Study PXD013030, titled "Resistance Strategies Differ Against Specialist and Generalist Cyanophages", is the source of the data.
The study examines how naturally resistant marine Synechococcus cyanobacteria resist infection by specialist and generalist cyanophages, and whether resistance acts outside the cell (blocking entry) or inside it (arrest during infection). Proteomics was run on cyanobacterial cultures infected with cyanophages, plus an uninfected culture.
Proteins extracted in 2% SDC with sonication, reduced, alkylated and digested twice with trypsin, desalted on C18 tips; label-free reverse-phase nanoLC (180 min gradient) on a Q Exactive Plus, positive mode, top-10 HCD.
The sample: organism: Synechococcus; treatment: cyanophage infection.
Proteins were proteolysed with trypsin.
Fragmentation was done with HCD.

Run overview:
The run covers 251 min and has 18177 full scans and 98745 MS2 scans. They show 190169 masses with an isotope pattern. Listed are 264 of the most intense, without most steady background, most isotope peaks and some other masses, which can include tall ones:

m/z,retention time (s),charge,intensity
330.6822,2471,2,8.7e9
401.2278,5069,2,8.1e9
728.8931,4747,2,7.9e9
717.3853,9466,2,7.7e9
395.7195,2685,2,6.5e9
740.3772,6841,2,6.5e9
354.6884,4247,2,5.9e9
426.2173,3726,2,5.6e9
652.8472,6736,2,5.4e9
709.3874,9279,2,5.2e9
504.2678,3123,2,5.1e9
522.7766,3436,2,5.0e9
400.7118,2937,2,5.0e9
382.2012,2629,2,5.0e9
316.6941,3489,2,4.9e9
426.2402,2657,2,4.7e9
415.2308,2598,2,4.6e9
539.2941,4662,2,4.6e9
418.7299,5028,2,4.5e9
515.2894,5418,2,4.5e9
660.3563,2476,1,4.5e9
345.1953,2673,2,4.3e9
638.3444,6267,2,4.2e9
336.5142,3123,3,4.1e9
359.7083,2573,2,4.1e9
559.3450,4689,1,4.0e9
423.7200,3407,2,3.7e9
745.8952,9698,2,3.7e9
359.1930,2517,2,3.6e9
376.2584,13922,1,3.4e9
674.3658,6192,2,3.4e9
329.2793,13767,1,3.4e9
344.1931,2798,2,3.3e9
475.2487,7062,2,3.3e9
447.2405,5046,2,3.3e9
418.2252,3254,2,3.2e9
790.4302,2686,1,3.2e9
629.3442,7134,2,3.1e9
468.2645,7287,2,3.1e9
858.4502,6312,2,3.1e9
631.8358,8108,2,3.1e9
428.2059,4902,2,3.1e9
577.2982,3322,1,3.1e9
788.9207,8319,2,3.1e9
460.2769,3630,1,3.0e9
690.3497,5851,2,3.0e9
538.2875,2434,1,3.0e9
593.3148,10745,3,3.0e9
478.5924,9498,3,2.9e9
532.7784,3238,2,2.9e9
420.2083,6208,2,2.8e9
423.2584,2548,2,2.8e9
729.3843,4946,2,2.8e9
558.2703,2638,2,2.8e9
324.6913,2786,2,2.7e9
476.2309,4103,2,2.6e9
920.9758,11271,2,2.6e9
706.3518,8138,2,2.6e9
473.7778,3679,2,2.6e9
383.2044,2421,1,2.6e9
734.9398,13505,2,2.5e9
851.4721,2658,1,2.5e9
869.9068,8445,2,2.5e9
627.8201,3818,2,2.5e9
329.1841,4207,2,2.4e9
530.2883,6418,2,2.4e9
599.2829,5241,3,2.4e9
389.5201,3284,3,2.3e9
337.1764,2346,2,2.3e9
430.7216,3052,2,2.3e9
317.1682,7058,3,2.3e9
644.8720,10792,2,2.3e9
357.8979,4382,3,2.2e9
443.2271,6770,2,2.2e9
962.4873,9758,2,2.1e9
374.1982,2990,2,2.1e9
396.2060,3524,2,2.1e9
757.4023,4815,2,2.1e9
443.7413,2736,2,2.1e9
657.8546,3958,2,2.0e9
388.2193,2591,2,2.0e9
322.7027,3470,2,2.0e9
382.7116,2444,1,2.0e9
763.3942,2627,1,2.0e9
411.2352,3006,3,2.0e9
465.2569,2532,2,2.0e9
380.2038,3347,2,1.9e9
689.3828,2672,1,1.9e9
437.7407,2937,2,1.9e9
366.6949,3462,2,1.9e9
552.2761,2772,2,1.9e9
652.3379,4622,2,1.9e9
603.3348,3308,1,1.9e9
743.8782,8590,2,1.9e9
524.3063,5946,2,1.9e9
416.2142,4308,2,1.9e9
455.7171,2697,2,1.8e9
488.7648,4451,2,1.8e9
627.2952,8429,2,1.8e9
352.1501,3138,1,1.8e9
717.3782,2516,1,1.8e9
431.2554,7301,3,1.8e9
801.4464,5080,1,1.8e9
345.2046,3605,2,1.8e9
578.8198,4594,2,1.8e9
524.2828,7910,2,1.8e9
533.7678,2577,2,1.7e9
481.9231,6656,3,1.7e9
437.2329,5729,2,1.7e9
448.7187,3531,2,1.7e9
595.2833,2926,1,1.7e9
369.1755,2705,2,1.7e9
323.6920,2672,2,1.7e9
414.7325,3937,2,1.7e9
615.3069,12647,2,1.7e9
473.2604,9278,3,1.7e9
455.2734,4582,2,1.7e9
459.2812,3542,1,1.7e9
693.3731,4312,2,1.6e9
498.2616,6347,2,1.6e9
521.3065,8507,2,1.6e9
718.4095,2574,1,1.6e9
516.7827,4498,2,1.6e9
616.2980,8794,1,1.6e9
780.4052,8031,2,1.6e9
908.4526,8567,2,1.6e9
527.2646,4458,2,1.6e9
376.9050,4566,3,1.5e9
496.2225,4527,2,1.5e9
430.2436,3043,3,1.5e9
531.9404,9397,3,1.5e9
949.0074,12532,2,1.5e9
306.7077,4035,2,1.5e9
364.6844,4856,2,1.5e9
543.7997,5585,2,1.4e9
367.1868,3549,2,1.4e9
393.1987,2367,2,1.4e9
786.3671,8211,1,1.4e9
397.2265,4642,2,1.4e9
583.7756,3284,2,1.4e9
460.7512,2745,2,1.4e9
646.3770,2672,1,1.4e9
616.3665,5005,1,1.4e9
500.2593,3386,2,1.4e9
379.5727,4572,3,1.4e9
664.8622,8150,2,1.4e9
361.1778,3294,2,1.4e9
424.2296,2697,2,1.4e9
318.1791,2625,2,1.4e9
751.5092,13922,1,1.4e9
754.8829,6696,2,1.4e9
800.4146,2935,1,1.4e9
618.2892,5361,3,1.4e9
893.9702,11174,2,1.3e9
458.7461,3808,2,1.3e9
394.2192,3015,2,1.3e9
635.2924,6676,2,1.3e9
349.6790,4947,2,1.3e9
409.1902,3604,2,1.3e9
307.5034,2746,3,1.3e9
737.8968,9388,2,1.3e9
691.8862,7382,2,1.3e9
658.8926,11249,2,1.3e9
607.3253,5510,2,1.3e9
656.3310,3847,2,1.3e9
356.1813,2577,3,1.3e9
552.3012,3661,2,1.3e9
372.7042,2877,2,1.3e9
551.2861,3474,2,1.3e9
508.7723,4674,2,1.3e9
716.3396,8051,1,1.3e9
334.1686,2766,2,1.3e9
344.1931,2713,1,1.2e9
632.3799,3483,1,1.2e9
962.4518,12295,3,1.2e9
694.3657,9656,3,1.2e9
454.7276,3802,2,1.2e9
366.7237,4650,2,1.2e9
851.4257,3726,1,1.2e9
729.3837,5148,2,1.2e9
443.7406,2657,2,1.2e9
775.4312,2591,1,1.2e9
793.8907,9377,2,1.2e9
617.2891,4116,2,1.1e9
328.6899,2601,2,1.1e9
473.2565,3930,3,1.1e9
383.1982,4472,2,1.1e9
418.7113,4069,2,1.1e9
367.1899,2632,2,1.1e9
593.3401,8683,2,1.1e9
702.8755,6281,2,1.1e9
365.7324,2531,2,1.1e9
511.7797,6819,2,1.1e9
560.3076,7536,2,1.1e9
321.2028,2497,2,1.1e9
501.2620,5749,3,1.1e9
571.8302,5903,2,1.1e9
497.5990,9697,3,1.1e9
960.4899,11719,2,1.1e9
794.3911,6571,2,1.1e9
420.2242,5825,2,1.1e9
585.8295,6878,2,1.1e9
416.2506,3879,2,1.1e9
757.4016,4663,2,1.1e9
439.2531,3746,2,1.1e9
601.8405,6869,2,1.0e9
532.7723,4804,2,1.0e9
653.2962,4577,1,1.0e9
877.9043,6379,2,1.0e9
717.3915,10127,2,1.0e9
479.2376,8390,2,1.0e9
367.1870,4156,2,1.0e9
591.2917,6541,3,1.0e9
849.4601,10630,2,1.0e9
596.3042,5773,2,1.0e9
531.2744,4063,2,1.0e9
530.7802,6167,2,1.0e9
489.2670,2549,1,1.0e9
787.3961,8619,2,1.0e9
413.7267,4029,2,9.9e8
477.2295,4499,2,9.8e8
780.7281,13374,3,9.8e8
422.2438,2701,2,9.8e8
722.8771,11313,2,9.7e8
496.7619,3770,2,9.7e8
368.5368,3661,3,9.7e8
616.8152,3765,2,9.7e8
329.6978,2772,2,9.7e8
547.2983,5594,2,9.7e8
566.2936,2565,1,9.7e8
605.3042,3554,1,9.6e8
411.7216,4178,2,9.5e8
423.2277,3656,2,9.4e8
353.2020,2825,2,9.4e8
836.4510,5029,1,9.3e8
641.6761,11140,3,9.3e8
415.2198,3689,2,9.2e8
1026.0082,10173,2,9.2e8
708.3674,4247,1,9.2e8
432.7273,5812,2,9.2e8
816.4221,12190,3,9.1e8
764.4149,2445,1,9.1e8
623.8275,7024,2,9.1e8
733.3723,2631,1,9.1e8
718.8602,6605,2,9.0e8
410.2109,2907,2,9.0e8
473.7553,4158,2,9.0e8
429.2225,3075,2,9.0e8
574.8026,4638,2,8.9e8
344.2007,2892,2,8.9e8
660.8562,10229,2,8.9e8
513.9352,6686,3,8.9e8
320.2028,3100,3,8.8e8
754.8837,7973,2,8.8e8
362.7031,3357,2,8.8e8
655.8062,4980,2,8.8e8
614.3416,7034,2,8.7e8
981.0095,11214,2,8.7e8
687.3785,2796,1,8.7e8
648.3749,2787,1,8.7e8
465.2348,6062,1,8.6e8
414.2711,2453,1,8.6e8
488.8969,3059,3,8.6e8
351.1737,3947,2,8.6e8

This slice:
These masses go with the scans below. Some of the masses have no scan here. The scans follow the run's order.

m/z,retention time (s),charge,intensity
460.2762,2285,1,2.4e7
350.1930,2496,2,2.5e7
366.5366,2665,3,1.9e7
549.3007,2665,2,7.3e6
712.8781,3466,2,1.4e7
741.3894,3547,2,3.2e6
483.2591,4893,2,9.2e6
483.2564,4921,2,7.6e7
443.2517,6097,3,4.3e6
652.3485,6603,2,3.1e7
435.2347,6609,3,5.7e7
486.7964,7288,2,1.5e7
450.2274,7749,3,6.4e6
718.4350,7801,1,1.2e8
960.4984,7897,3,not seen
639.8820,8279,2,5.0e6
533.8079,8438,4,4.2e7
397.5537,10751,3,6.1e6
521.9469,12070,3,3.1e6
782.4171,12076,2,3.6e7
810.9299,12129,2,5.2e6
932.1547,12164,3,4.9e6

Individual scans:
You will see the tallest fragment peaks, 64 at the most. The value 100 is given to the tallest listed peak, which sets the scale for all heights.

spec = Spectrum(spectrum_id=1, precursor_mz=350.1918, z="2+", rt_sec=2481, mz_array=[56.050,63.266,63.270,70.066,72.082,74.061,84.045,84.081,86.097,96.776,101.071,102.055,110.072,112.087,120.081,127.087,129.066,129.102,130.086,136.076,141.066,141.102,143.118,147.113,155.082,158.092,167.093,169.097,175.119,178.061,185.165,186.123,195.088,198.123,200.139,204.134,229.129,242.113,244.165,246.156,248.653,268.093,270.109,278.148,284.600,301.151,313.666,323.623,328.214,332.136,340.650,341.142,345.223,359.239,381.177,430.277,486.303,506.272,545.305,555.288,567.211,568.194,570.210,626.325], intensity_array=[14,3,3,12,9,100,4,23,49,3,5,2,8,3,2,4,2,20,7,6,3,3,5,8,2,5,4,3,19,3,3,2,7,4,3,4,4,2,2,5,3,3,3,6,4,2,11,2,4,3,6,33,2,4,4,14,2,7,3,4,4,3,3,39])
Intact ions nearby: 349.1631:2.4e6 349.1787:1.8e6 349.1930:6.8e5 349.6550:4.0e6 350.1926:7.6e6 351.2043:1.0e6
Ions assigned: 70.066 immonium P, 86.097 immonium L/I, 112.087 immonium R-NH3, 127.087 a2, 155.082 b2, 158.092 y1-NH3, 175.119 y1, 229.129 y2-NH3, 242.113 a3, 246.156 y2, 270.109 b3, 341.142 b4, 359.239 y3, 430.277 y4, 545.305 y5
Proposed peptide: PGDALAR (medium, 75%)

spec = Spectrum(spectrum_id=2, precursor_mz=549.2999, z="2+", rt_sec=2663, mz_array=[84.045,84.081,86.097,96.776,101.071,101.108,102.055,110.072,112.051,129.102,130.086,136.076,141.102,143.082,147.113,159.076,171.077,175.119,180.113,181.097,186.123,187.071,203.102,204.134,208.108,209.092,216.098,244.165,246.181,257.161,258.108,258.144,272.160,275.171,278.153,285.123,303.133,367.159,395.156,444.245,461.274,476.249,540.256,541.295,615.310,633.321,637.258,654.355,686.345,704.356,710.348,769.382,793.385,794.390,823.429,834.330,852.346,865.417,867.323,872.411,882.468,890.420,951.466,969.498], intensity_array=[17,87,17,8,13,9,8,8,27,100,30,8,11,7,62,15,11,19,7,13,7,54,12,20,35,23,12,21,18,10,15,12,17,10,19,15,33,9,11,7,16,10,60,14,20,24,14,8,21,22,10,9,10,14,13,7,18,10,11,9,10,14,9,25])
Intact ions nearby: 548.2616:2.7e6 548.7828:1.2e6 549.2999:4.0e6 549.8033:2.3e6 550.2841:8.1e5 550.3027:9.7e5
Ions assigned: 84.045 immonium E-H2O, 84.081 immonium K-NH3, 86.097 immonium L/I, 101.071 immonium Q, 101.108 a1, 102.055 immonium E, 110.072 immonium H, 129.102 y1-H2O, 130.086 y1-NH3, 147.113 y1, 257.161 y2-H2O, 258.144 y2-NH3, 275.171 y2, 444.245 b4, 476.249 b8^2, 654.355 y5, 710.348 b6, 769.382 y6, 823.429 b7, 882.468 y7, 969.498 y8
Proposed peptide: KSIDEHIQK (high, 99%)

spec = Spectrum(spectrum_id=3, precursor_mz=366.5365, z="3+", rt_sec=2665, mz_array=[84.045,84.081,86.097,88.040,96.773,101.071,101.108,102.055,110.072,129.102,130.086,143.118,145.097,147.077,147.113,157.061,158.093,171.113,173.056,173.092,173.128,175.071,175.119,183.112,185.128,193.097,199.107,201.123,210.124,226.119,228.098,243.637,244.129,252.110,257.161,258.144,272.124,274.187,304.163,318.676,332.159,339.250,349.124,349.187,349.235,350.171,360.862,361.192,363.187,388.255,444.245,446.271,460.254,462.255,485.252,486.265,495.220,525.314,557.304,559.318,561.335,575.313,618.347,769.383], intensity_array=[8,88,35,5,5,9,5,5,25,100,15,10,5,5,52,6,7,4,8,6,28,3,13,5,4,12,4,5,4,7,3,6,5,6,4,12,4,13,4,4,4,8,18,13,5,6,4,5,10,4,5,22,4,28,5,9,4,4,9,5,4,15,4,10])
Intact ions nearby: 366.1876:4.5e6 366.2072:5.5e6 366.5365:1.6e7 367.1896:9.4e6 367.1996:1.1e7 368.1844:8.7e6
The same neutral mass as scan 2, in a different charge state and at about the same time. The peaks in common include that scan's b4, y1 and y6.
Ions assigned: 84.045 immonium E-H2O, 84.081 immonium K-NH3, 86.097 immonium L/I, 88.040 immonium D, 101.071 immonium Q, 101.108 a1, 102.055 immonium E, 110.072 immonium H, 129.102 y1-H2O, 130.086 y1-NH3, 147.113 y1, 199.107 b2-NH3, 257.161 y2-H2O, 258.144 y2-NH3, 318.676 y5-H2O^2, 360.862 prec-NH3^3, 388.255 y3, 444.245 b4, 485.252 y8^2, 495.220 int(IDEH), 525.314 y4, 769.383 y6
Proposed peptide: KSIDEHIQK (high, 99%)
Another precursor seems to contribute: DGVVSEK/2 at m/z 367.19, with 173.056 b2, 272.124 b3, 363.187 y3, 462.255 y4, 618.347 y6

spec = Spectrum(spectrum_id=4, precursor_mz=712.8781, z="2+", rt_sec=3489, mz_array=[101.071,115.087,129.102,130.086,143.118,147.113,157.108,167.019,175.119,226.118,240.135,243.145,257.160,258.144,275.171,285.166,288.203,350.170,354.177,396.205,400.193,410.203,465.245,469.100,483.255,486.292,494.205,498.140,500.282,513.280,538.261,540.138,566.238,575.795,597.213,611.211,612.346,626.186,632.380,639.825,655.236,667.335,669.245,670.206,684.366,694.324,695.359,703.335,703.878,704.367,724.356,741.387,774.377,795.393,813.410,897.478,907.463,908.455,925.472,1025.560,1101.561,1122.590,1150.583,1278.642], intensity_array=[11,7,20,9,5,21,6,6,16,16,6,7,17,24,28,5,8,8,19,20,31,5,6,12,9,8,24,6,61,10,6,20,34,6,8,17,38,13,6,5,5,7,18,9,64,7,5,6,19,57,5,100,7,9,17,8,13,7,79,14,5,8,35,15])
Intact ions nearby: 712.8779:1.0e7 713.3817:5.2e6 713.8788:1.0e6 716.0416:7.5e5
Ions assigned: 101.071 immonium Q, 129.102 y1-H2O, 130.086 y1-NH3, 147.113 y1, 226.118 int(PQ), 257.160 y2-H2O, 258.144 y2-NH3, 275.171 y2, 285.166 b2, 354.177 int(PQQ), 400.193 b3, 410.203 int(PSPQ), 483.255 y4-NH3, 500.282 y4, 513.280 b4, 538.261 int(PSPQQ), 575.795 b10^2, 612.346 b5, 639.825 b11^2, 667.335 y6-NH3, 684.366 y6, 703.878 prec-H2O^2, 704.367 prec-NH3^2, 724.356 b6-NH3, 741.387 b6, 795.393 y7-H2O, 813.410 y7, 897.478 a8, 907.463 b8-H2O, 925.472 b8, 1025.560 y9, 1122.590 a10, 1150.583 b10, 1278.642 b11
Proposed peptide: RQDLVEPSPQQK (high, 99%)

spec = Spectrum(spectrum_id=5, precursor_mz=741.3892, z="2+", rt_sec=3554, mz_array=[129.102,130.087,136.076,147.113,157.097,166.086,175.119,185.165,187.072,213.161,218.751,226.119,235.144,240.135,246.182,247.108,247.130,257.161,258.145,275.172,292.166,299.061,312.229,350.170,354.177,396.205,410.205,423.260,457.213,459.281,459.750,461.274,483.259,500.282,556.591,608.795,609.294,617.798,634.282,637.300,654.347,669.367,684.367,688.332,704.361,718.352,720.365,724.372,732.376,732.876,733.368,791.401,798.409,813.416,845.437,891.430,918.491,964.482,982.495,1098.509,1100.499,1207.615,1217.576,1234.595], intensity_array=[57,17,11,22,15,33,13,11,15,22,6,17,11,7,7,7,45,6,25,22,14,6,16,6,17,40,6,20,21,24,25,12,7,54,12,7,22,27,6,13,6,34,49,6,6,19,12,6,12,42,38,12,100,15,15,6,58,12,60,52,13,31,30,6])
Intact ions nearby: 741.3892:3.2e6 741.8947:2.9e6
Relative to scan 4, this peptide measures about 57.02 Da heavier. Recurring here: that scan's y1, y2, y4, y6 and y7. Shifted by that mass: scan 4's b3 to 457.213, b5 to 669.367, b6 to 798.409, b8 to 982.495, b10 to 1207.615.
Ions assigned: 129.102 y1-H2O, 130.087 y1-NH3, 147.113 y1, 257.161 y2-H2O, 258.145 y2-NH3, 275.172 y2, 354.177 int(PQQ), 410.205 int(PSPQ), 457.213 b3, 483.259 y4-NH3, 500.282 y4, 669.367 b5, 684.367 y6, 732.376 prec-H2O^2, 732.876 prec-NH3^2, 798.409 b6, 813.416 y7, 964.482 b8-H2O, 982.495 b8, 1207.615 b10
Proposed peptide: [Carbamidomethyl]-RQDLVEPSPQQK (low, 60%); alternatively RQD[Carbamidomethyl]LVEPSPQQK (very low, 10%)
The doubt is over which residue is modified.

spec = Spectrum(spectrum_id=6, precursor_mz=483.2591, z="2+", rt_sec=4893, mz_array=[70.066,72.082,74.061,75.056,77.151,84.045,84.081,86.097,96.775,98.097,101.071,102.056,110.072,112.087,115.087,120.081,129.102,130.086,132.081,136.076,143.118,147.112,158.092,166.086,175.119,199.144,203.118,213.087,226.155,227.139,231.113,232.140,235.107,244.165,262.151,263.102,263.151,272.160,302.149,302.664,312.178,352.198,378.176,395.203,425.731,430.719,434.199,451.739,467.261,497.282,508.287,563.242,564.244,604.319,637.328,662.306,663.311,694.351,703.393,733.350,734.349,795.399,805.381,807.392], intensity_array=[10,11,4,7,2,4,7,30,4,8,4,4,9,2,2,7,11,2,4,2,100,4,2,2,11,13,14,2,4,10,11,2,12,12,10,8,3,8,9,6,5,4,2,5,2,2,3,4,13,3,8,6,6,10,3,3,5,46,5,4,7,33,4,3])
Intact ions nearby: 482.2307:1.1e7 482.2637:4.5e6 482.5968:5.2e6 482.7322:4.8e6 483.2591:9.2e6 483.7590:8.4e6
Ions assigned: 74.061 immonium T, 84.045 immonium E-H2O, 86.097 immonium L/I, 102.056 immonium E, 112.087 immonium R-NH3, 136.076 immonium Y, 143.118 a1, 158.092 y1-NH3, 175.119 y1, 232.140 y2, 244.165 a2, 272.160 b2, 378.176 y3-NH3, 395.203 y3, 508.287 y4, 637.328 y5, 694.351 y6, 795.399 y7
Proposed peptide: [Carbamidomethyl]-ITGELYGR (fairly high, 85%)

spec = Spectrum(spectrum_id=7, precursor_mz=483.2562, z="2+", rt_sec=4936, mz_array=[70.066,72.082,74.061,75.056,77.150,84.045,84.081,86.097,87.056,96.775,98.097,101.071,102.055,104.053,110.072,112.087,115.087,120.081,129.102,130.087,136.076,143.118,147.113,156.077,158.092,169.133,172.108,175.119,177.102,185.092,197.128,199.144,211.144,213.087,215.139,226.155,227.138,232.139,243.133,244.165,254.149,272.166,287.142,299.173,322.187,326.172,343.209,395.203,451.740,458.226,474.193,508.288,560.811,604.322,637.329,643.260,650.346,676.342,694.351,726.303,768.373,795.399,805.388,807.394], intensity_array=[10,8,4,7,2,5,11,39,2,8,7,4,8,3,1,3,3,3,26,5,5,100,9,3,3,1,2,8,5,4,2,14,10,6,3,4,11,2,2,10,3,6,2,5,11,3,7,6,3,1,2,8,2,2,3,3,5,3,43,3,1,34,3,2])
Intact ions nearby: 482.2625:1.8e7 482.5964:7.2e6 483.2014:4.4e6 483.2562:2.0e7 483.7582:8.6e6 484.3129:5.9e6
Ions assigned: nothing assigned
Proposed peptide: no peptide assigned

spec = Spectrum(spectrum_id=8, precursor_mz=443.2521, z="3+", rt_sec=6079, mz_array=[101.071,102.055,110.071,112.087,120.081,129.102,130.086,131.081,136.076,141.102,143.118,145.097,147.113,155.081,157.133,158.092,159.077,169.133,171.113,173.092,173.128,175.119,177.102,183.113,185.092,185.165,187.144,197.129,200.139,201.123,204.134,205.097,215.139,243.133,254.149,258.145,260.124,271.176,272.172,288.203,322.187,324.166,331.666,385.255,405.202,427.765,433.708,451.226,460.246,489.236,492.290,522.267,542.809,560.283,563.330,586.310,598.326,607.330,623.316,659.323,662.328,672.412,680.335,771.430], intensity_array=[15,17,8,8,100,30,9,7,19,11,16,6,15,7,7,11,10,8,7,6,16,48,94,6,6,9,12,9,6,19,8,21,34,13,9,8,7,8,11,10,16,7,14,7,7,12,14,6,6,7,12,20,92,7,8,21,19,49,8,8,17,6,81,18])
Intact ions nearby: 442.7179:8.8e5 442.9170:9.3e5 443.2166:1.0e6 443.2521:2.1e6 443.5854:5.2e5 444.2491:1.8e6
Ions assigned: 102.055 immonium E, 112.087 immonium R-NH3, 158.092 y1-NH3, 175.119 y1, 215.139 a2, 243.133 b2, 271.176 y2-NH3, 288.203 y2, 385.255 y3, 427.765 y7^2, 492.290 y8^2, 542.809 y9^2, 598.326 y10-H2O^2, 607.330 y10^2
Proposed peptide: LETEAERLPLR selected as M+1 (high, 99%)

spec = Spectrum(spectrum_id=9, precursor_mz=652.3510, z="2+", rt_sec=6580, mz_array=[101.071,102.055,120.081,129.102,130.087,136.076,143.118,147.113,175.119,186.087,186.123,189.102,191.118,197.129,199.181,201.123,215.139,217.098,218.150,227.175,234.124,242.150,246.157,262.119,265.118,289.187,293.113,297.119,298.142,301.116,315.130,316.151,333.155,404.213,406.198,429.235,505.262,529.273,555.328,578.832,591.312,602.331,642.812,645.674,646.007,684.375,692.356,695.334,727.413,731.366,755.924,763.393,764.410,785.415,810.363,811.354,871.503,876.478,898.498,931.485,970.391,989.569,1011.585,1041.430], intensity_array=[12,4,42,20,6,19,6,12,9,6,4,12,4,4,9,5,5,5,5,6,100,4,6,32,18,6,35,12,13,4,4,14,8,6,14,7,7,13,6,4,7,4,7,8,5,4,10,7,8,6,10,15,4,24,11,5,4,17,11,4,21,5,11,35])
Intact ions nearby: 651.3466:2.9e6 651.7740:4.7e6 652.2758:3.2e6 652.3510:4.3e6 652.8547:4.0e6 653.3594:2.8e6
Ions assigned: 102.055 immonium E, 129.102 y1-H2O, 130.087 y1-NH3, 136.076 immonium Y, 147.113 y1, 265.118 a2, 293.113 b2, 406.198 b3, 555.328 y5, 731.366 b6-H2O, 785.415 y7, 898.498 y8, 1011.585 y9
Proposed peptide: YELITETGHLK (high, 99%)
Another precursor seems to contribute: DSIILATGATGTGK/2 at m/z 652.86, with 316.151 b3, 429.235 b4, 591.312 y7, 692.356 y8, 763.393 y9, 876.478 y10, 989.569 y11

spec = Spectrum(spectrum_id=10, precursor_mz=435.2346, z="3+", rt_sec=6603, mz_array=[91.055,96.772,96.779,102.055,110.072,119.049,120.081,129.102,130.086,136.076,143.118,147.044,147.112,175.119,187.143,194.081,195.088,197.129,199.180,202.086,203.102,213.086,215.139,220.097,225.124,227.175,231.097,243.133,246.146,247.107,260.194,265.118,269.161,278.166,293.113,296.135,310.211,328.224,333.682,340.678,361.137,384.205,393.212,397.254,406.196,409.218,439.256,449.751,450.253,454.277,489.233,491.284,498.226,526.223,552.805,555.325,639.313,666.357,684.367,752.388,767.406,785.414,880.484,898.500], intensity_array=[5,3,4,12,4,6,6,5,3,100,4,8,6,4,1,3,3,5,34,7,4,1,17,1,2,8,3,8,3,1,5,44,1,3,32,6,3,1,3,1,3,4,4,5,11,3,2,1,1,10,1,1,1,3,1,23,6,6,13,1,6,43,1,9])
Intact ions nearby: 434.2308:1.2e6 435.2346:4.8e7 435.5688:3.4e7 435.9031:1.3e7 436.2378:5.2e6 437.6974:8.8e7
Same neutral mass as scan 9, at another charge and at about the same time. Shared peaks include that scan's b2, b3, y1, y5, y7 and y8.
Ions assigned: 102.055 immonium E, 110.072 immonium H, 129.102 y1-H2O, 130.086 y1-NH3, 136.076 immonium Y, 147.112 y1, 187.143 int(IT-CO), 195.088 int(GH), 197.129 int(IT-H2O), 199.180 int(LI-CO), 203.102 int(TE-CO), 213.086 int(TE-H2O), 215.139 int(IT), 225.124 int(EL-H2O), 227.175 int(LI), 231.097 int(TE), 243.133 int(EL), 260.194 y2, 265.118 a2, 269.161 y5-H2O^2, 278.166 y5^2, 293.113 b2, 296.135 int(TGH), 310.211 int(LIT-H2O), 328.224 int(LIT), 333.682 y6-H2O^2, 384.205 y7-H2O^2, 393.212 y7^2, 397.254 y3, 406.196 b3, 409.218 int(TGHL), 449.751 y8^2, 450.253 y8^2 M+1, 454.277 y4, 555.325 y5, 666.357 y6-H2O, 684.367 y6, 767.406 y7-H2O, 785.414 y7, 880.484 y8-H2O, 898.500 y8
Proposed peptide: YELITETGHLK (high, 99%)

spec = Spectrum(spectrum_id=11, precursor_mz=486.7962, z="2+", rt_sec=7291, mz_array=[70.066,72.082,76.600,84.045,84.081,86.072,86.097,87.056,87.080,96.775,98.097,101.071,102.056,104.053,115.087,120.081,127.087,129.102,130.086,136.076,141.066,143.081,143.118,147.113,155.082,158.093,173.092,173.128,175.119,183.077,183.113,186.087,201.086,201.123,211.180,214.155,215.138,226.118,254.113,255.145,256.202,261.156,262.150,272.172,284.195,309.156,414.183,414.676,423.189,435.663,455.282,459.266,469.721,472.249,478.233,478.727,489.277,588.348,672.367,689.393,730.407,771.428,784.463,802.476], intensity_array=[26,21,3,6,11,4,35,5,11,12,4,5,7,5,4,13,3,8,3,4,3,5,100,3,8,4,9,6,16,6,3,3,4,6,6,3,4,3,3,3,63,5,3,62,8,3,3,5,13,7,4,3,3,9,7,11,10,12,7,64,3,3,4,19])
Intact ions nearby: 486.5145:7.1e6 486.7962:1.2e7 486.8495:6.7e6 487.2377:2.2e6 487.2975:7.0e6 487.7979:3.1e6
Ions assigned: 72.082 immonium V, 86.097 immonium L/I, 87.056 immonium N, 143.118 a1, 158.093 y1-NH3, 173.128 int(TV-CO), 175.119 y1, 183.113 int(TV-H2O), 201.123 int(TV), 215.138 int(LT), 256.202 a2, 262.150 y2, 284.195 b2, 472.249 y4-NH3, 489.277 y4, 588.348 y5, 672.367 y6-NH3, 689.393 y6, 784.463 y7-H2O, 802.476 y7
Proposed peptide: [Carbamidomethyl]-LLTVNLSR (fairly high, 85%)

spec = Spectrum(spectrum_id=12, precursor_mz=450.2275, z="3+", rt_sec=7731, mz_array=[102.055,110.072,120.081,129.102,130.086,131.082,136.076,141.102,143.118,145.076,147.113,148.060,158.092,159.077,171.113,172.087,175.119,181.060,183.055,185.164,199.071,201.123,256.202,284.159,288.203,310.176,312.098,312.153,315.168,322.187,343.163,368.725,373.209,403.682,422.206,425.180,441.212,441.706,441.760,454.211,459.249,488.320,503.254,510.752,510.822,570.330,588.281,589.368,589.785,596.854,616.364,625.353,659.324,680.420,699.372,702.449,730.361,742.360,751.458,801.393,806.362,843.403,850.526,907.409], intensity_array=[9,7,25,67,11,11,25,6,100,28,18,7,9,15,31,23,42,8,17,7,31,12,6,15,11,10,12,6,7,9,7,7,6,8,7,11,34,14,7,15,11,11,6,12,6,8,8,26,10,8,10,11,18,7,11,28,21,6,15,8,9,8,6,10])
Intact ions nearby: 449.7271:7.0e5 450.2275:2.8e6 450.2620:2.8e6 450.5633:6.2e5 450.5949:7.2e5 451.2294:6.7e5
Ions assigned: 102.055 immonium E, 110.072 immonium H, 120.081 immonium F, 143.118 a2, 158.092 y1-NH3, 171.113 b2, 175.119 y1, 322.187 y2, 373.209 int(SALT), 403.682 y6^2, 422.206 y7-CH4SO^2, 454.211 y7^2, 459.249 y3, 510.752 y8^2, 588.281 y4, 589.785 y10^2, 659.324 y5, 742.360 y6-CH4SO, 806.362 y6, 907.409 y7
Proposed peptide: GLSALTM[Oxidation]AEHFR (high, 99%)

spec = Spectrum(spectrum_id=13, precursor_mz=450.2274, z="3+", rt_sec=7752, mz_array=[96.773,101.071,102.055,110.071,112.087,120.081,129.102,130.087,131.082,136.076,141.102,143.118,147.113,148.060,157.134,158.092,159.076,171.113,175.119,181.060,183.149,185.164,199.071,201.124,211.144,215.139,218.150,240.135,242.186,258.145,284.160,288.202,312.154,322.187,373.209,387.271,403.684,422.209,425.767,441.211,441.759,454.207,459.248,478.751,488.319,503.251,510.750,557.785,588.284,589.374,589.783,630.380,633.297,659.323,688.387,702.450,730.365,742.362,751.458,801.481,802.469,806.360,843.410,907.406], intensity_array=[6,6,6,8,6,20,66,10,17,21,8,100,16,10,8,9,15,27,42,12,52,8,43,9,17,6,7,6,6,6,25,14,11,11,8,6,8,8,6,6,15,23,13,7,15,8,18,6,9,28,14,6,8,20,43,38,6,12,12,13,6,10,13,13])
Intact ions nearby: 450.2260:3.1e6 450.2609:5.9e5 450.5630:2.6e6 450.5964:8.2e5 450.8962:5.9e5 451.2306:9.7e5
Same precursor as scan 12 and at about the same time. Recurring here: that scan's y4, y5, y6, y6^2, y7, y7^2, y8^2 and y10^2.
Ions assigned: 102.055 immonium E, 110.071 immonium H, 112.087 immonium R-NH3, 120.081 immonium F, 143.118 a2, 158.092 y1-NH3, 171.113 b2, 175.119 y1, 240.135 b3-H2O, 258.145 b3, 322.187 y2, 373.209 int(SALT), 403.684 y6^2, 422.209 y7-CH4SO^2, 454.207 y7^2, 459.248 y3, 478.751 y8-CH4SO^2, 510.750 y8^2, 557.785 y10-CH4SO^2, 588.284 y4, 589.783 y10^2, 659.323 y5, 742.362 y6-CH4SO, 806.360 y6, 843.410 y7-CH4SO, 907.406 y7
Proposed peptide: GLSALTM[Oxidation]AEHFR (high, 99%)

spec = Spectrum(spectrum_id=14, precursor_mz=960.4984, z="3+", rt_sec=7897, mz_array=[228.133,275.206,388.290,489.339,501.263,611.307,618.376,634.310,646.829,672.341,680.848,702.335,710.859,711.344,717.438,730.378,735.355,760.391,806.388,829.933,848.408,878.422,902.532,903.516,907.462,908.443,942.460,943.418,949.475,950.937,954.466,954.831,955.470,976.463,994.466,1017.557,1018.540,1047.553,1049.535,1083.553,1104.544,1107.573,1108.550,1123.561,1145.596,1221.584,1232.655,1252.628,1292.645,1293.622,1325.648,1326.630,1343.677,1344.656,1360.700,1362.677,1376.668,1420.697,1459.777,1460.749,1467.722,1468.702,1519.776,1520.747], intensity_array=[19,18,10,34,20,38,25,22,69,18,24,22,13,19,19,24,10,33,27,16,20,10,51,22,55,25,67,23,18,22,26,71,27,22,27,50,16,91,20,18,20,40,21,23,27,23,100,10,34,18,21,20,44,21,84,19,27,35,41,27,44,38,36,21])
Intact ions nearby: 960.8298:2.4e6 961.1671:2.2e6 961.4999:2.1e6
Ions assigned: 228.133 int(LN), 275.206 y2, 388.290 y3, 489.339 y4, 611.307 b11^2, 618.376 y5, 634.310 b5, 646.829 b12^2, 672.341 y12-NH3^2, 680.848 y12^2, 702.335 b13-NH3^2, 710.859 b13^2, 717.438 y6, 730.378 y13^2, 735.355 b6, 760.391 b14^2, 829.933 y15^2, 902.532 y8, 907.462 b8, 954.831 prec-NH3^3, 976.463 b9-H2O, 994.466 b9, 1017.557 y9, 1107.573 b10, 1145.596 y10, 1232.655 y11, 1292.645 b12, 1325.648 y24^2, 1343.677 y12-NH3, 1360.700 y12, 1420.697 b13, 1459.777 y13, 1519.776 b14
Proposed peptide: KTFQETATSLNAQVQSQDGQVETLKK (high, 99%)

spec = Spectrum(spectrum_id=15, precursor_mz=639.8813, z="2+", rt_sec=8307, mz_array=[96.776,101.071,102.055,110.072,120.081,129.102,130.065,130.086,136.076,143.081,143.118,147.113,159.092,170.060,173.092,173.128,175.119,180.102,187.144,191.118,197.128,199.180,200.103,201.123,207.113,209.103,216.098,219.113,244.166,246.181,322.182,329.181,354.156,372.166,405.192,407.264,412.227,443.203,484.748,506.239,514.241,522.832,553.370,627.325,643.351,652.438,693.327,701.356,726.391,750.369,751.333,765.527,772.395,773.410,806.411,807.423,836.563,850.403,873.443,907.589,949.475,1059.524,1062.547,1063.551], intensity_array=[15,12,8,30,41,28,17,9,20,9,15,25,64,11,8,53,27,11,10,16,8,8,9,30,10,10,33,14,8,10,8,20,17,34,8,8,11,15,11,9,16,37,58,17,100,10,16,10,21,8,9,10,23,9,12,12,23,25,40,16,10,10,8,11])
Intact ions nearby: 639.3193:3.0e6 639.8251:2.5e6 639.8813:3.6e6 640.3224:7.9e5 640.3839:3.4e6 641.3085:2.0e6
Ions assigned: 110.072 immonium H, 120.081 immonium F, 129.102 y1-H2O, 130.086 y1-NH3, 147.113 y1, 207.113 a2, 246.181 y2, 354.156 b3-H2O, 372.166 b3, 407.264 int(LVPP), 412.227 b8^2, 443.203 b4, 514.241 b5, 522.832 y10^2, 553.370 y5, 627.325 b6, 652.438 y6, 726.391 b7, 765.527 y7, 836.563 y8, 907.589 y9
Proposed peptide: SFHAALVPPLVK (high, 99%)

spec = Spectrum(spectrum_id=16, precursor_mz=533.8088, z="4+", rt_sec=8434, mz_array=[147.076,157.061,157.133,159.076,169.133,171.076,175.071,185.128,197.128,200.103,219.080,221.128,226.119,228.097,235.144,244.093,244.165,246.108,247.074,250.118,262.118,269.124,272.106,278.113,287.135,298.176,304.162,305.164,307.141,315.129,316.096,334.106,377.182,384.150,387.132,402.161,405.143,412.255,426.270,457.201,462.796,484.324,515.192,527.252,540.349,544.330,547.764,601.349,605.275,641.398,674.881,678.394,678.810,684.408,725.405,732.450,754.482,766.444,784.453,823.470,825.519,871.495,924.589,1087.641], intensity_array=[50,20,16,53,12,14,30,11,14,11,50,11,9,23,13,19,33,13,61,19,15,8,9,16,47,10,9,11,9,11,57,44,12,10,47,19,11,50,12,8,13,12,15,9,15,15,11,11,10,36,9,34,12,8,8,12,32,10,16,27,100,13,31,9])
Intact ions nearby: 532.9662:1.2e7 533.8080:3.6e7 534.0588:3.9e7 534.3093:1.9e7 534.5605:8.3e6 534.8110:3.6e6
Ions assigned: nothing assigned
Proposed peptide: unidentified

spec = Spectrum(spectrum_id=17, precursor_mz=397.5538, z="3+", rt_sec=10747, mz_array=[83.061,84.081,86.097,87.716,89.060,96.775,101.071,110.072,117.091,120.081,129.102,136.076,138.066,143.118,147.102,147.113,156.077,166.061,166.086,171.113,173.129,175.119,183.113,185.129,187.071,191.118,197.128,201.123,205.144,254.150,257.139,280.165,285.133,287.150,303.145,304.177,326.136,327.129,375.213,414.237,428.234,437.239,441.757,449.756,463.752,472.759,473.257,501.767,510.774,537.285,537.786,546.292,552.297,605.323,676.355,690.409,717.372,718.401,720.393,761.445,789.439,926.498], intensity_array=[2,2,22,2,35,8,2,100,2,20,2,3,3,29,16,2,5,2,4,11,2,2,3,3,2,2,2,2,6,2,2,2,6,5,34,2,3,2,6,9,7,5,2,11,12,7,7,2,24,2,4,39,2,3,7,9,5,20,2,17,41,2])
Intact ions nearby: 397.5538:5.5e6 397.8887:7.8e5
Ions assigned: 86.097 immonium L/I, 110.072 immonium H, 120.081 immonium F, 143.118 a2, 166.086 y1, 171.113 b2, 285.133 y2-H2O, 303.145 y2, 304.177 int(FR), 375.213 int(AFR), 437.239 y7^2, 510.774 y8^2, 546.292 y9^2, 690.409 a6, 717.372 y6, 718.401 b6
Proposed peptide: VAFRPFGIHF (high, 99%)

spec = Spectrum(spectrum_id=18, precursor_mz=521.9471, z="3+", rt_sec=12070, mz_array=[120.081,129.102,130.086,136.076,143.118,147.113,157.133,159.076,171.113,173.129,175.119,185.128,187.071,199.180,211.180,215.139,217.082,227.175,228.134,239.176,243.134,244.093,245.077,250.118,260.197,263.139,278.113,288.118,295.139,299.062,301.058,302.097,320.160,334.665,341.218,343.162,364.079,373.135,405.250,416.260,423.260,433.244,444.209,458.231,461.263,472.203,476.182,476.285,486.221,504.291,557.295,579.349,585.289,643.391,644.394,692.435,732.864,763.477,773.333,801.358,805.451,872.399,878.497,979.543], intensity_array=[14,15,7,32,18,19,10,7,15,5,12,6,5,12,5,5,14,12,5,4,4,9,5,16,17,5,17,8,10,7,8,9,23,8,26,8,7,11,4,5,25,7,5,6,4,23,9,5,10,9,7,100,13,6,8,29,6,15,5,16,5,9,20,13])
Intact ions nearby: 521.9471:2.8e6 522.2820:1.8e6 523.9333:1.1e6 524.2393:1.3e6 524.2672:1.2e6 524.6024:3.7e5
Ions assigned: 129.102 y1-H2O, 130.086 y1-NH3, 136.076 immonium Y, 143.118 a2, 147.113 y1, 157.133 int(AI-CO), 159.076 int(DA-CO), 171.113 b2, 185.128 int(AI), 187.071 int(DA), 215.139 int(IT), 217.082 int(TD), 228.134 b3, 243.134 int(EI), 244.093 int(AGD), 245.077 int(DE), 260.197 y2, 263.139 int(VY), 288.118 int(TDA), 302.097 int(GDE), 320.160 int(GVY), 341.218 int(AIGV), 343.162 b4, 373.135 int(AGDE), 405.250 y3-H2O, 423.260 y3, 433.244 int(IGVY), 444.209 a5, 472.203 b5, 557.295 a6, 579.349 y5, 585.289 b6, 692.435 y6, 763.477 y7, 801.358 b8, 872.399 b9, 878.497 y8, 979.543 y9
Proposed peptide: VAGDEITDAIGVYLK (high, 99%)

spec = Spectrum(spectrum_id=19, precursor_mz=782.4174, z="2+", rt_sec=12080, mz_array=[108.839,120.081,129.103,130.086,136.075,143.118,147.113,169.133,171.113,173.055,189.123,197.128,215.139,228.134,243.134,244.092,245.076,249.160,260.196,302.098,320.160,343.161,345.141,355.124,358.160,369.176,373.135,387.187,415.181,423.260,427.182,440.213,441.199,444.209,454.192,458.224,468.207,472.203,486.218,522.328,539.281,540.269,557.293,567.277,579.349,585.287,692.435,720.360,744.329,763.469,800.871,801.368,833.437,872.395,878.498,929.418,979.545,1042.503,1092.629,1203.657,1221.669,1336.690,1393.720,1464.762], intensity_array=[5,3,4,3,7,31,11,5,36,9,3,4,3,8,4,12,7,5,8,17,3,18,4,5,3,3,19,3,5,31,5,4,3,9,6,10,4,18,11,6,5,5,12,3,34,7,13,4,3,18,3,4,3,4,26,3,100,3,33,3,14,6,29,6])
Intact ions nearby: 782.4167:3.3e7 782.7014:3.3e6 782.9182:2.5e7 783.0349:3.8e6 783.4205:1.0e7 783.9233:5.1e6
The same neutral mass as scan 18, at another charge and at about the same time. Shared peaks include scan 18's y1, y2, y3, y5, y6, y7, y8 and y9.
Ions assigned: 129.103 y1-H2O, 130.086 y1-NH3, 136.075 immonium Y, 143.118 a2, 147.113 y1, 171.113 b2, 173.055 int(GD), 197.128 int(IT-H2O), 215.139 int(IT), 228.134 b3, 243.134 int(EI), 244.092 int(AGD), 245.076 int(DE), 260.196 y2, 302.098 int(GDE), 320.160 int(GVY), 343.161 b4, 358.160 int(DEI), 373.135 int(AGDE), 415.181 int(GDEI), 423.260 y3, 444.209 a5, 454.192 b5-H2O, 472.203 b5, 522.328 y4, 557.293 a6, 567.277 b6-H2O, 579.349 y5, 585.287 b6, 692.435 y6, 763.469 y7, 801.368 b8, 872.395 b9, 878.498 y8, 979.545 y9, 1042.503 b11, 1092.629 y10, 1203.657 y11-H2O, 1221.669 y11, 1336.690 y12, 1393.720 y13, 1464.762 y14
Proposed peptide: VAGDEITDAIGVYLK (high, 99%)

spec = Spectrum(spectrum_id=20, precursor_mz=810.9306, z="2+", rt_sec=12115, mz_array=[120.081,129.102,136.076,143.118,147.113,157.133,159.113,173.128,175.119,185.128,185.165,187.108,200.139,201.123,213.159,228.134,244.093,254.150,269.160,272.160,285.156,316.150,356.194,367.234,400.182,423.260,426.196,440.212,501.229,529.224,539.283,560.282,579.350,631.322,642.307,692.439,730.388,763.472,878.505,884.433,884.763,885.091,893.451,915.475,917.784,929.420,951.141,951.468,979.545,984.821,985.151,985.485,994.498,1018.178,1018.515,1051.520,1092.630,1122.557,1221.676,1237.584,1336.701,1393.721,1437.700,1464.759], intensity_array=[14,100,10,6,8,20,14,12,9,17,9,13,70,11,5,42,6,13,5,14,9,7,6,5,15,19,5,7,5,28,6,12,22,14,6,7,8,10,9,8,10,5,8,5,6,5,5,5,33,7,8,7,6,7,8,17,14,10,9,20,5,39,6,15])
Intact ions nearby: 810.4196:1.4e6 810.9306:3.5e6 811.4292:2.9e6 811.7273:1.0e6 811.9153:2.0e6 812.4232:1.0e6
Against scan 19, the neutral mass is about 57.03 Da heavier. Recurring here: scan 19's y7, y8, y9, y10, y11, y12, y13 and y14. Moved by the same mass: that scan's b2 to 228.134, b3 to 285.156, b4 to 400.182, b5 to 529.224, b6 to 642.307.
Ions assigned: 129.102 a1, 136.076 immonium Y, 147.113 y1, 157.133 int(AI-CO), 185.128 int(AI), 200.139 a2, 228.134 b2, 244.093 int(AGD), 285.156 b3, 400.182 b4, 423.260 y3, 501.229 a5, 529.224 b5, 579.350 y5, 642.307 b6, 692.439 y6, 763.472 y7, 878.505 y8, 929.420 b9, 979.545 y9, 1092.630 y10, 1221.676 y11, 1336.701 y12, 1393.721 y13, 1464.759 y14
Proposed peptide: [Carbamidomethyl]-VAGDEITDAIGVYLK (medium, 80%)

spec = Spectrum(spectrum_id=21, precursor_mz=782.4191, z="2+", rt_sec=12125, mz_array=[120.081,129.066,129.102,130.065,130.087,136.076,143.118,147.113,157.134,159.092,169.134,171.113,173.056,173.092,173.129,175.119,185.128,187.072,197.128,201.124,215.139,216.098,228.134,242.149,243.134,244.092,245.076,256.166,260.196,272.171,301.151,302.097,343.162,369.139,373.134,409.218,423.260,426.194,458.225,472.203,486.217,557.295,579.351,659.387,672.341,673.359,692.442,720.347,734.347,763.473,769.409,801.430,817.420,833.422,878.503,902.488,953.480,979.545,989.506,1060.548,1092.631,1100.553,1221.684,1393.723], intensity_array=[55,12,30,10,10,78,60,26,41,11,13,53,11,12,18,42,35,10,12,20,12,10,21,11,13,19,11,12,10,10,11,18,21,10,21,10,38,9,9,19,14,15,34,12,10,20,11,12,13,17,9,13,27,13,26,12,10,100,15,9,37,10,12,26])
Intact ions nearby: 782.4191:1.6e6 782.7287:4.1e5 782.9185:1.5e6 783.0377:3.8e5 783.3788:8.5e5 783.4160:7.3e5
The same precursor as scan 19. Shared peaks include that scan's y5, y6, y7, y8, y9, y10, y11 and y13.
Ions assigned: 129.066 int(AG), 129.102 y1-H2O, 130.087 y1-NH3, 136.076 immonium Y, 143.118 a2, 147.113 y1, 157.134 int(AI-CO), 171.113 b2, 173.056 int(GD), 185.128 int(AI), 187.072 int(DA), 197.128 int(IT-H2O), 215.139 int(IT), 228.134 b3, 242.149 int(AIG), 243.134 int(EI), 244.092 int(AGD), 245.076 int(DE), 260.196 y2, 302.097 int(GDE), 343.162 b4, 373.134 int(AGDE), 423.260 y3, 472.203 b5, 579.351 y5, 692.442 y6, 763.473 y7, 878.503 y8, 979.545 y9, 1092.631 y10, 1221.684 y11, 1393.723 y13
Proposed peptide: VAGDEITDAIGVYLK (high, 99%)

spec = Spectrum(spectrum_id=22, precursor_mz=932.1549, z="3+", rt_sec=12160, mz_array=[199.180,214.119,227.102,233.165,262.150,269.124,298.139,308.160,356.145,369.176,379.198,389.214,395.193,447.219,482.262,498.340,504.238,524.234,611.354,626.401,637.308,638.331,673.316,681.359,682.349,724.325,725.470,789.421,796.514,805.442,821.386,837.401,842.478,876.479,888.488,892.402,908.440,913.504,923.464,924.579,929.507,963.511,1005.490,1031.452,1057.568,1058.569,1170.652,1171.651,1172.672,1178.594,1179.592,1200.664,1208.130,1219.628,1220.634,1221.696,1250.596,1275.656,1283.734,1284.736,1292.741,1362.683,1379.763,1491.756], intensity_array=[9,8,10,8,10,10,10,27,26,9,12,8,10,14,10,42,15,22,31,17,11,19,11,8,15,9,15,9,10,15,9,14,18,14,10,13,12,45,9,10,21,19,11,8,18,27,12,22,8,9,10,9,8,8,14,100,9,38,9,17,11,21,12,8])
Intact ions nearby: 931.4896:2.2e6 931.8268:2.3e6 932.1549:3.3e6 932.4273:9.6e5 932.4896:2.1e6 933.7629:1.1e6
Ions assigned: 233.165 a2, 262.150 y2, 482.262 y9^2, 638.331 y12^2, 789.421 b7, 805.442 y7, 876.479 y8, 888.488 b8, 963.511 y9, 1058.569 y20^2, 1172.672 a11, 1178.594 y11, 1179.592 y11 M+1, 1200.664 b11, 1275.656 y12, 1362.683 y13
Proposed peptide: LFTAENLVVNVTQSPSQSASTELLSR selected as M+3 (fairly high, 85%)

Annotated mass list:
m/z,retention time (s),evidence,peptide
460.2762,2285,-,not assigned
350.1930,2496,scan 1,PGDALAR (uncertain)
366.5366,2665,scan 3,KSIDEHIQK
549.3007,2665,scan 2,KSIDEHIQK
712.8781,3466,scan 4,RQDLVEPSPQQK
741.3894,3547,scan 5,[Carbamidomethyl]-RQDLVEPSPQQK (uncertain)
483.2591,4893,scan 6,[Carbamidomethyl]-ITGELYGR
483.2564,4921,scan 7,not assigned
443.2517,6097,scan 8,LETEAERLPLR selected as M+1
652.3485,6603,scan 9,YELITETGHLK
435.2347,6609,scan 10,YELITETGHLK
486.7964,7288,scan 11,[Carbamidomethyl]-LLTVNLSR
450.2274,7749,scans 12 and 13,GLSALTM[Oxidation]AEHFR
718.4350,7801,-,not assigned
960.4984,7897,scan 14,KTFQETATSLNAQVQSQDGQVETLKK
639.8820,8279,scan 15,SFHAALVPPLVK
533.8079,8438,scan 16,not assigned
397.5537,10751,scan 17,VAFRPFGIHF
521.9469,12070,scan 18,VAGDEITDAIGVYLK
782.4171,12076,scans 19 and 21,VAGDEITDAIGVYLK
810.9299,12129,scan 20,[Carbamidomethyl]-VAGDEITDAIGVYLK (uncertain)
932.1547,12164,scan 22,LFTAENLVVNVTQSPSQSASTELLSR selected as M+3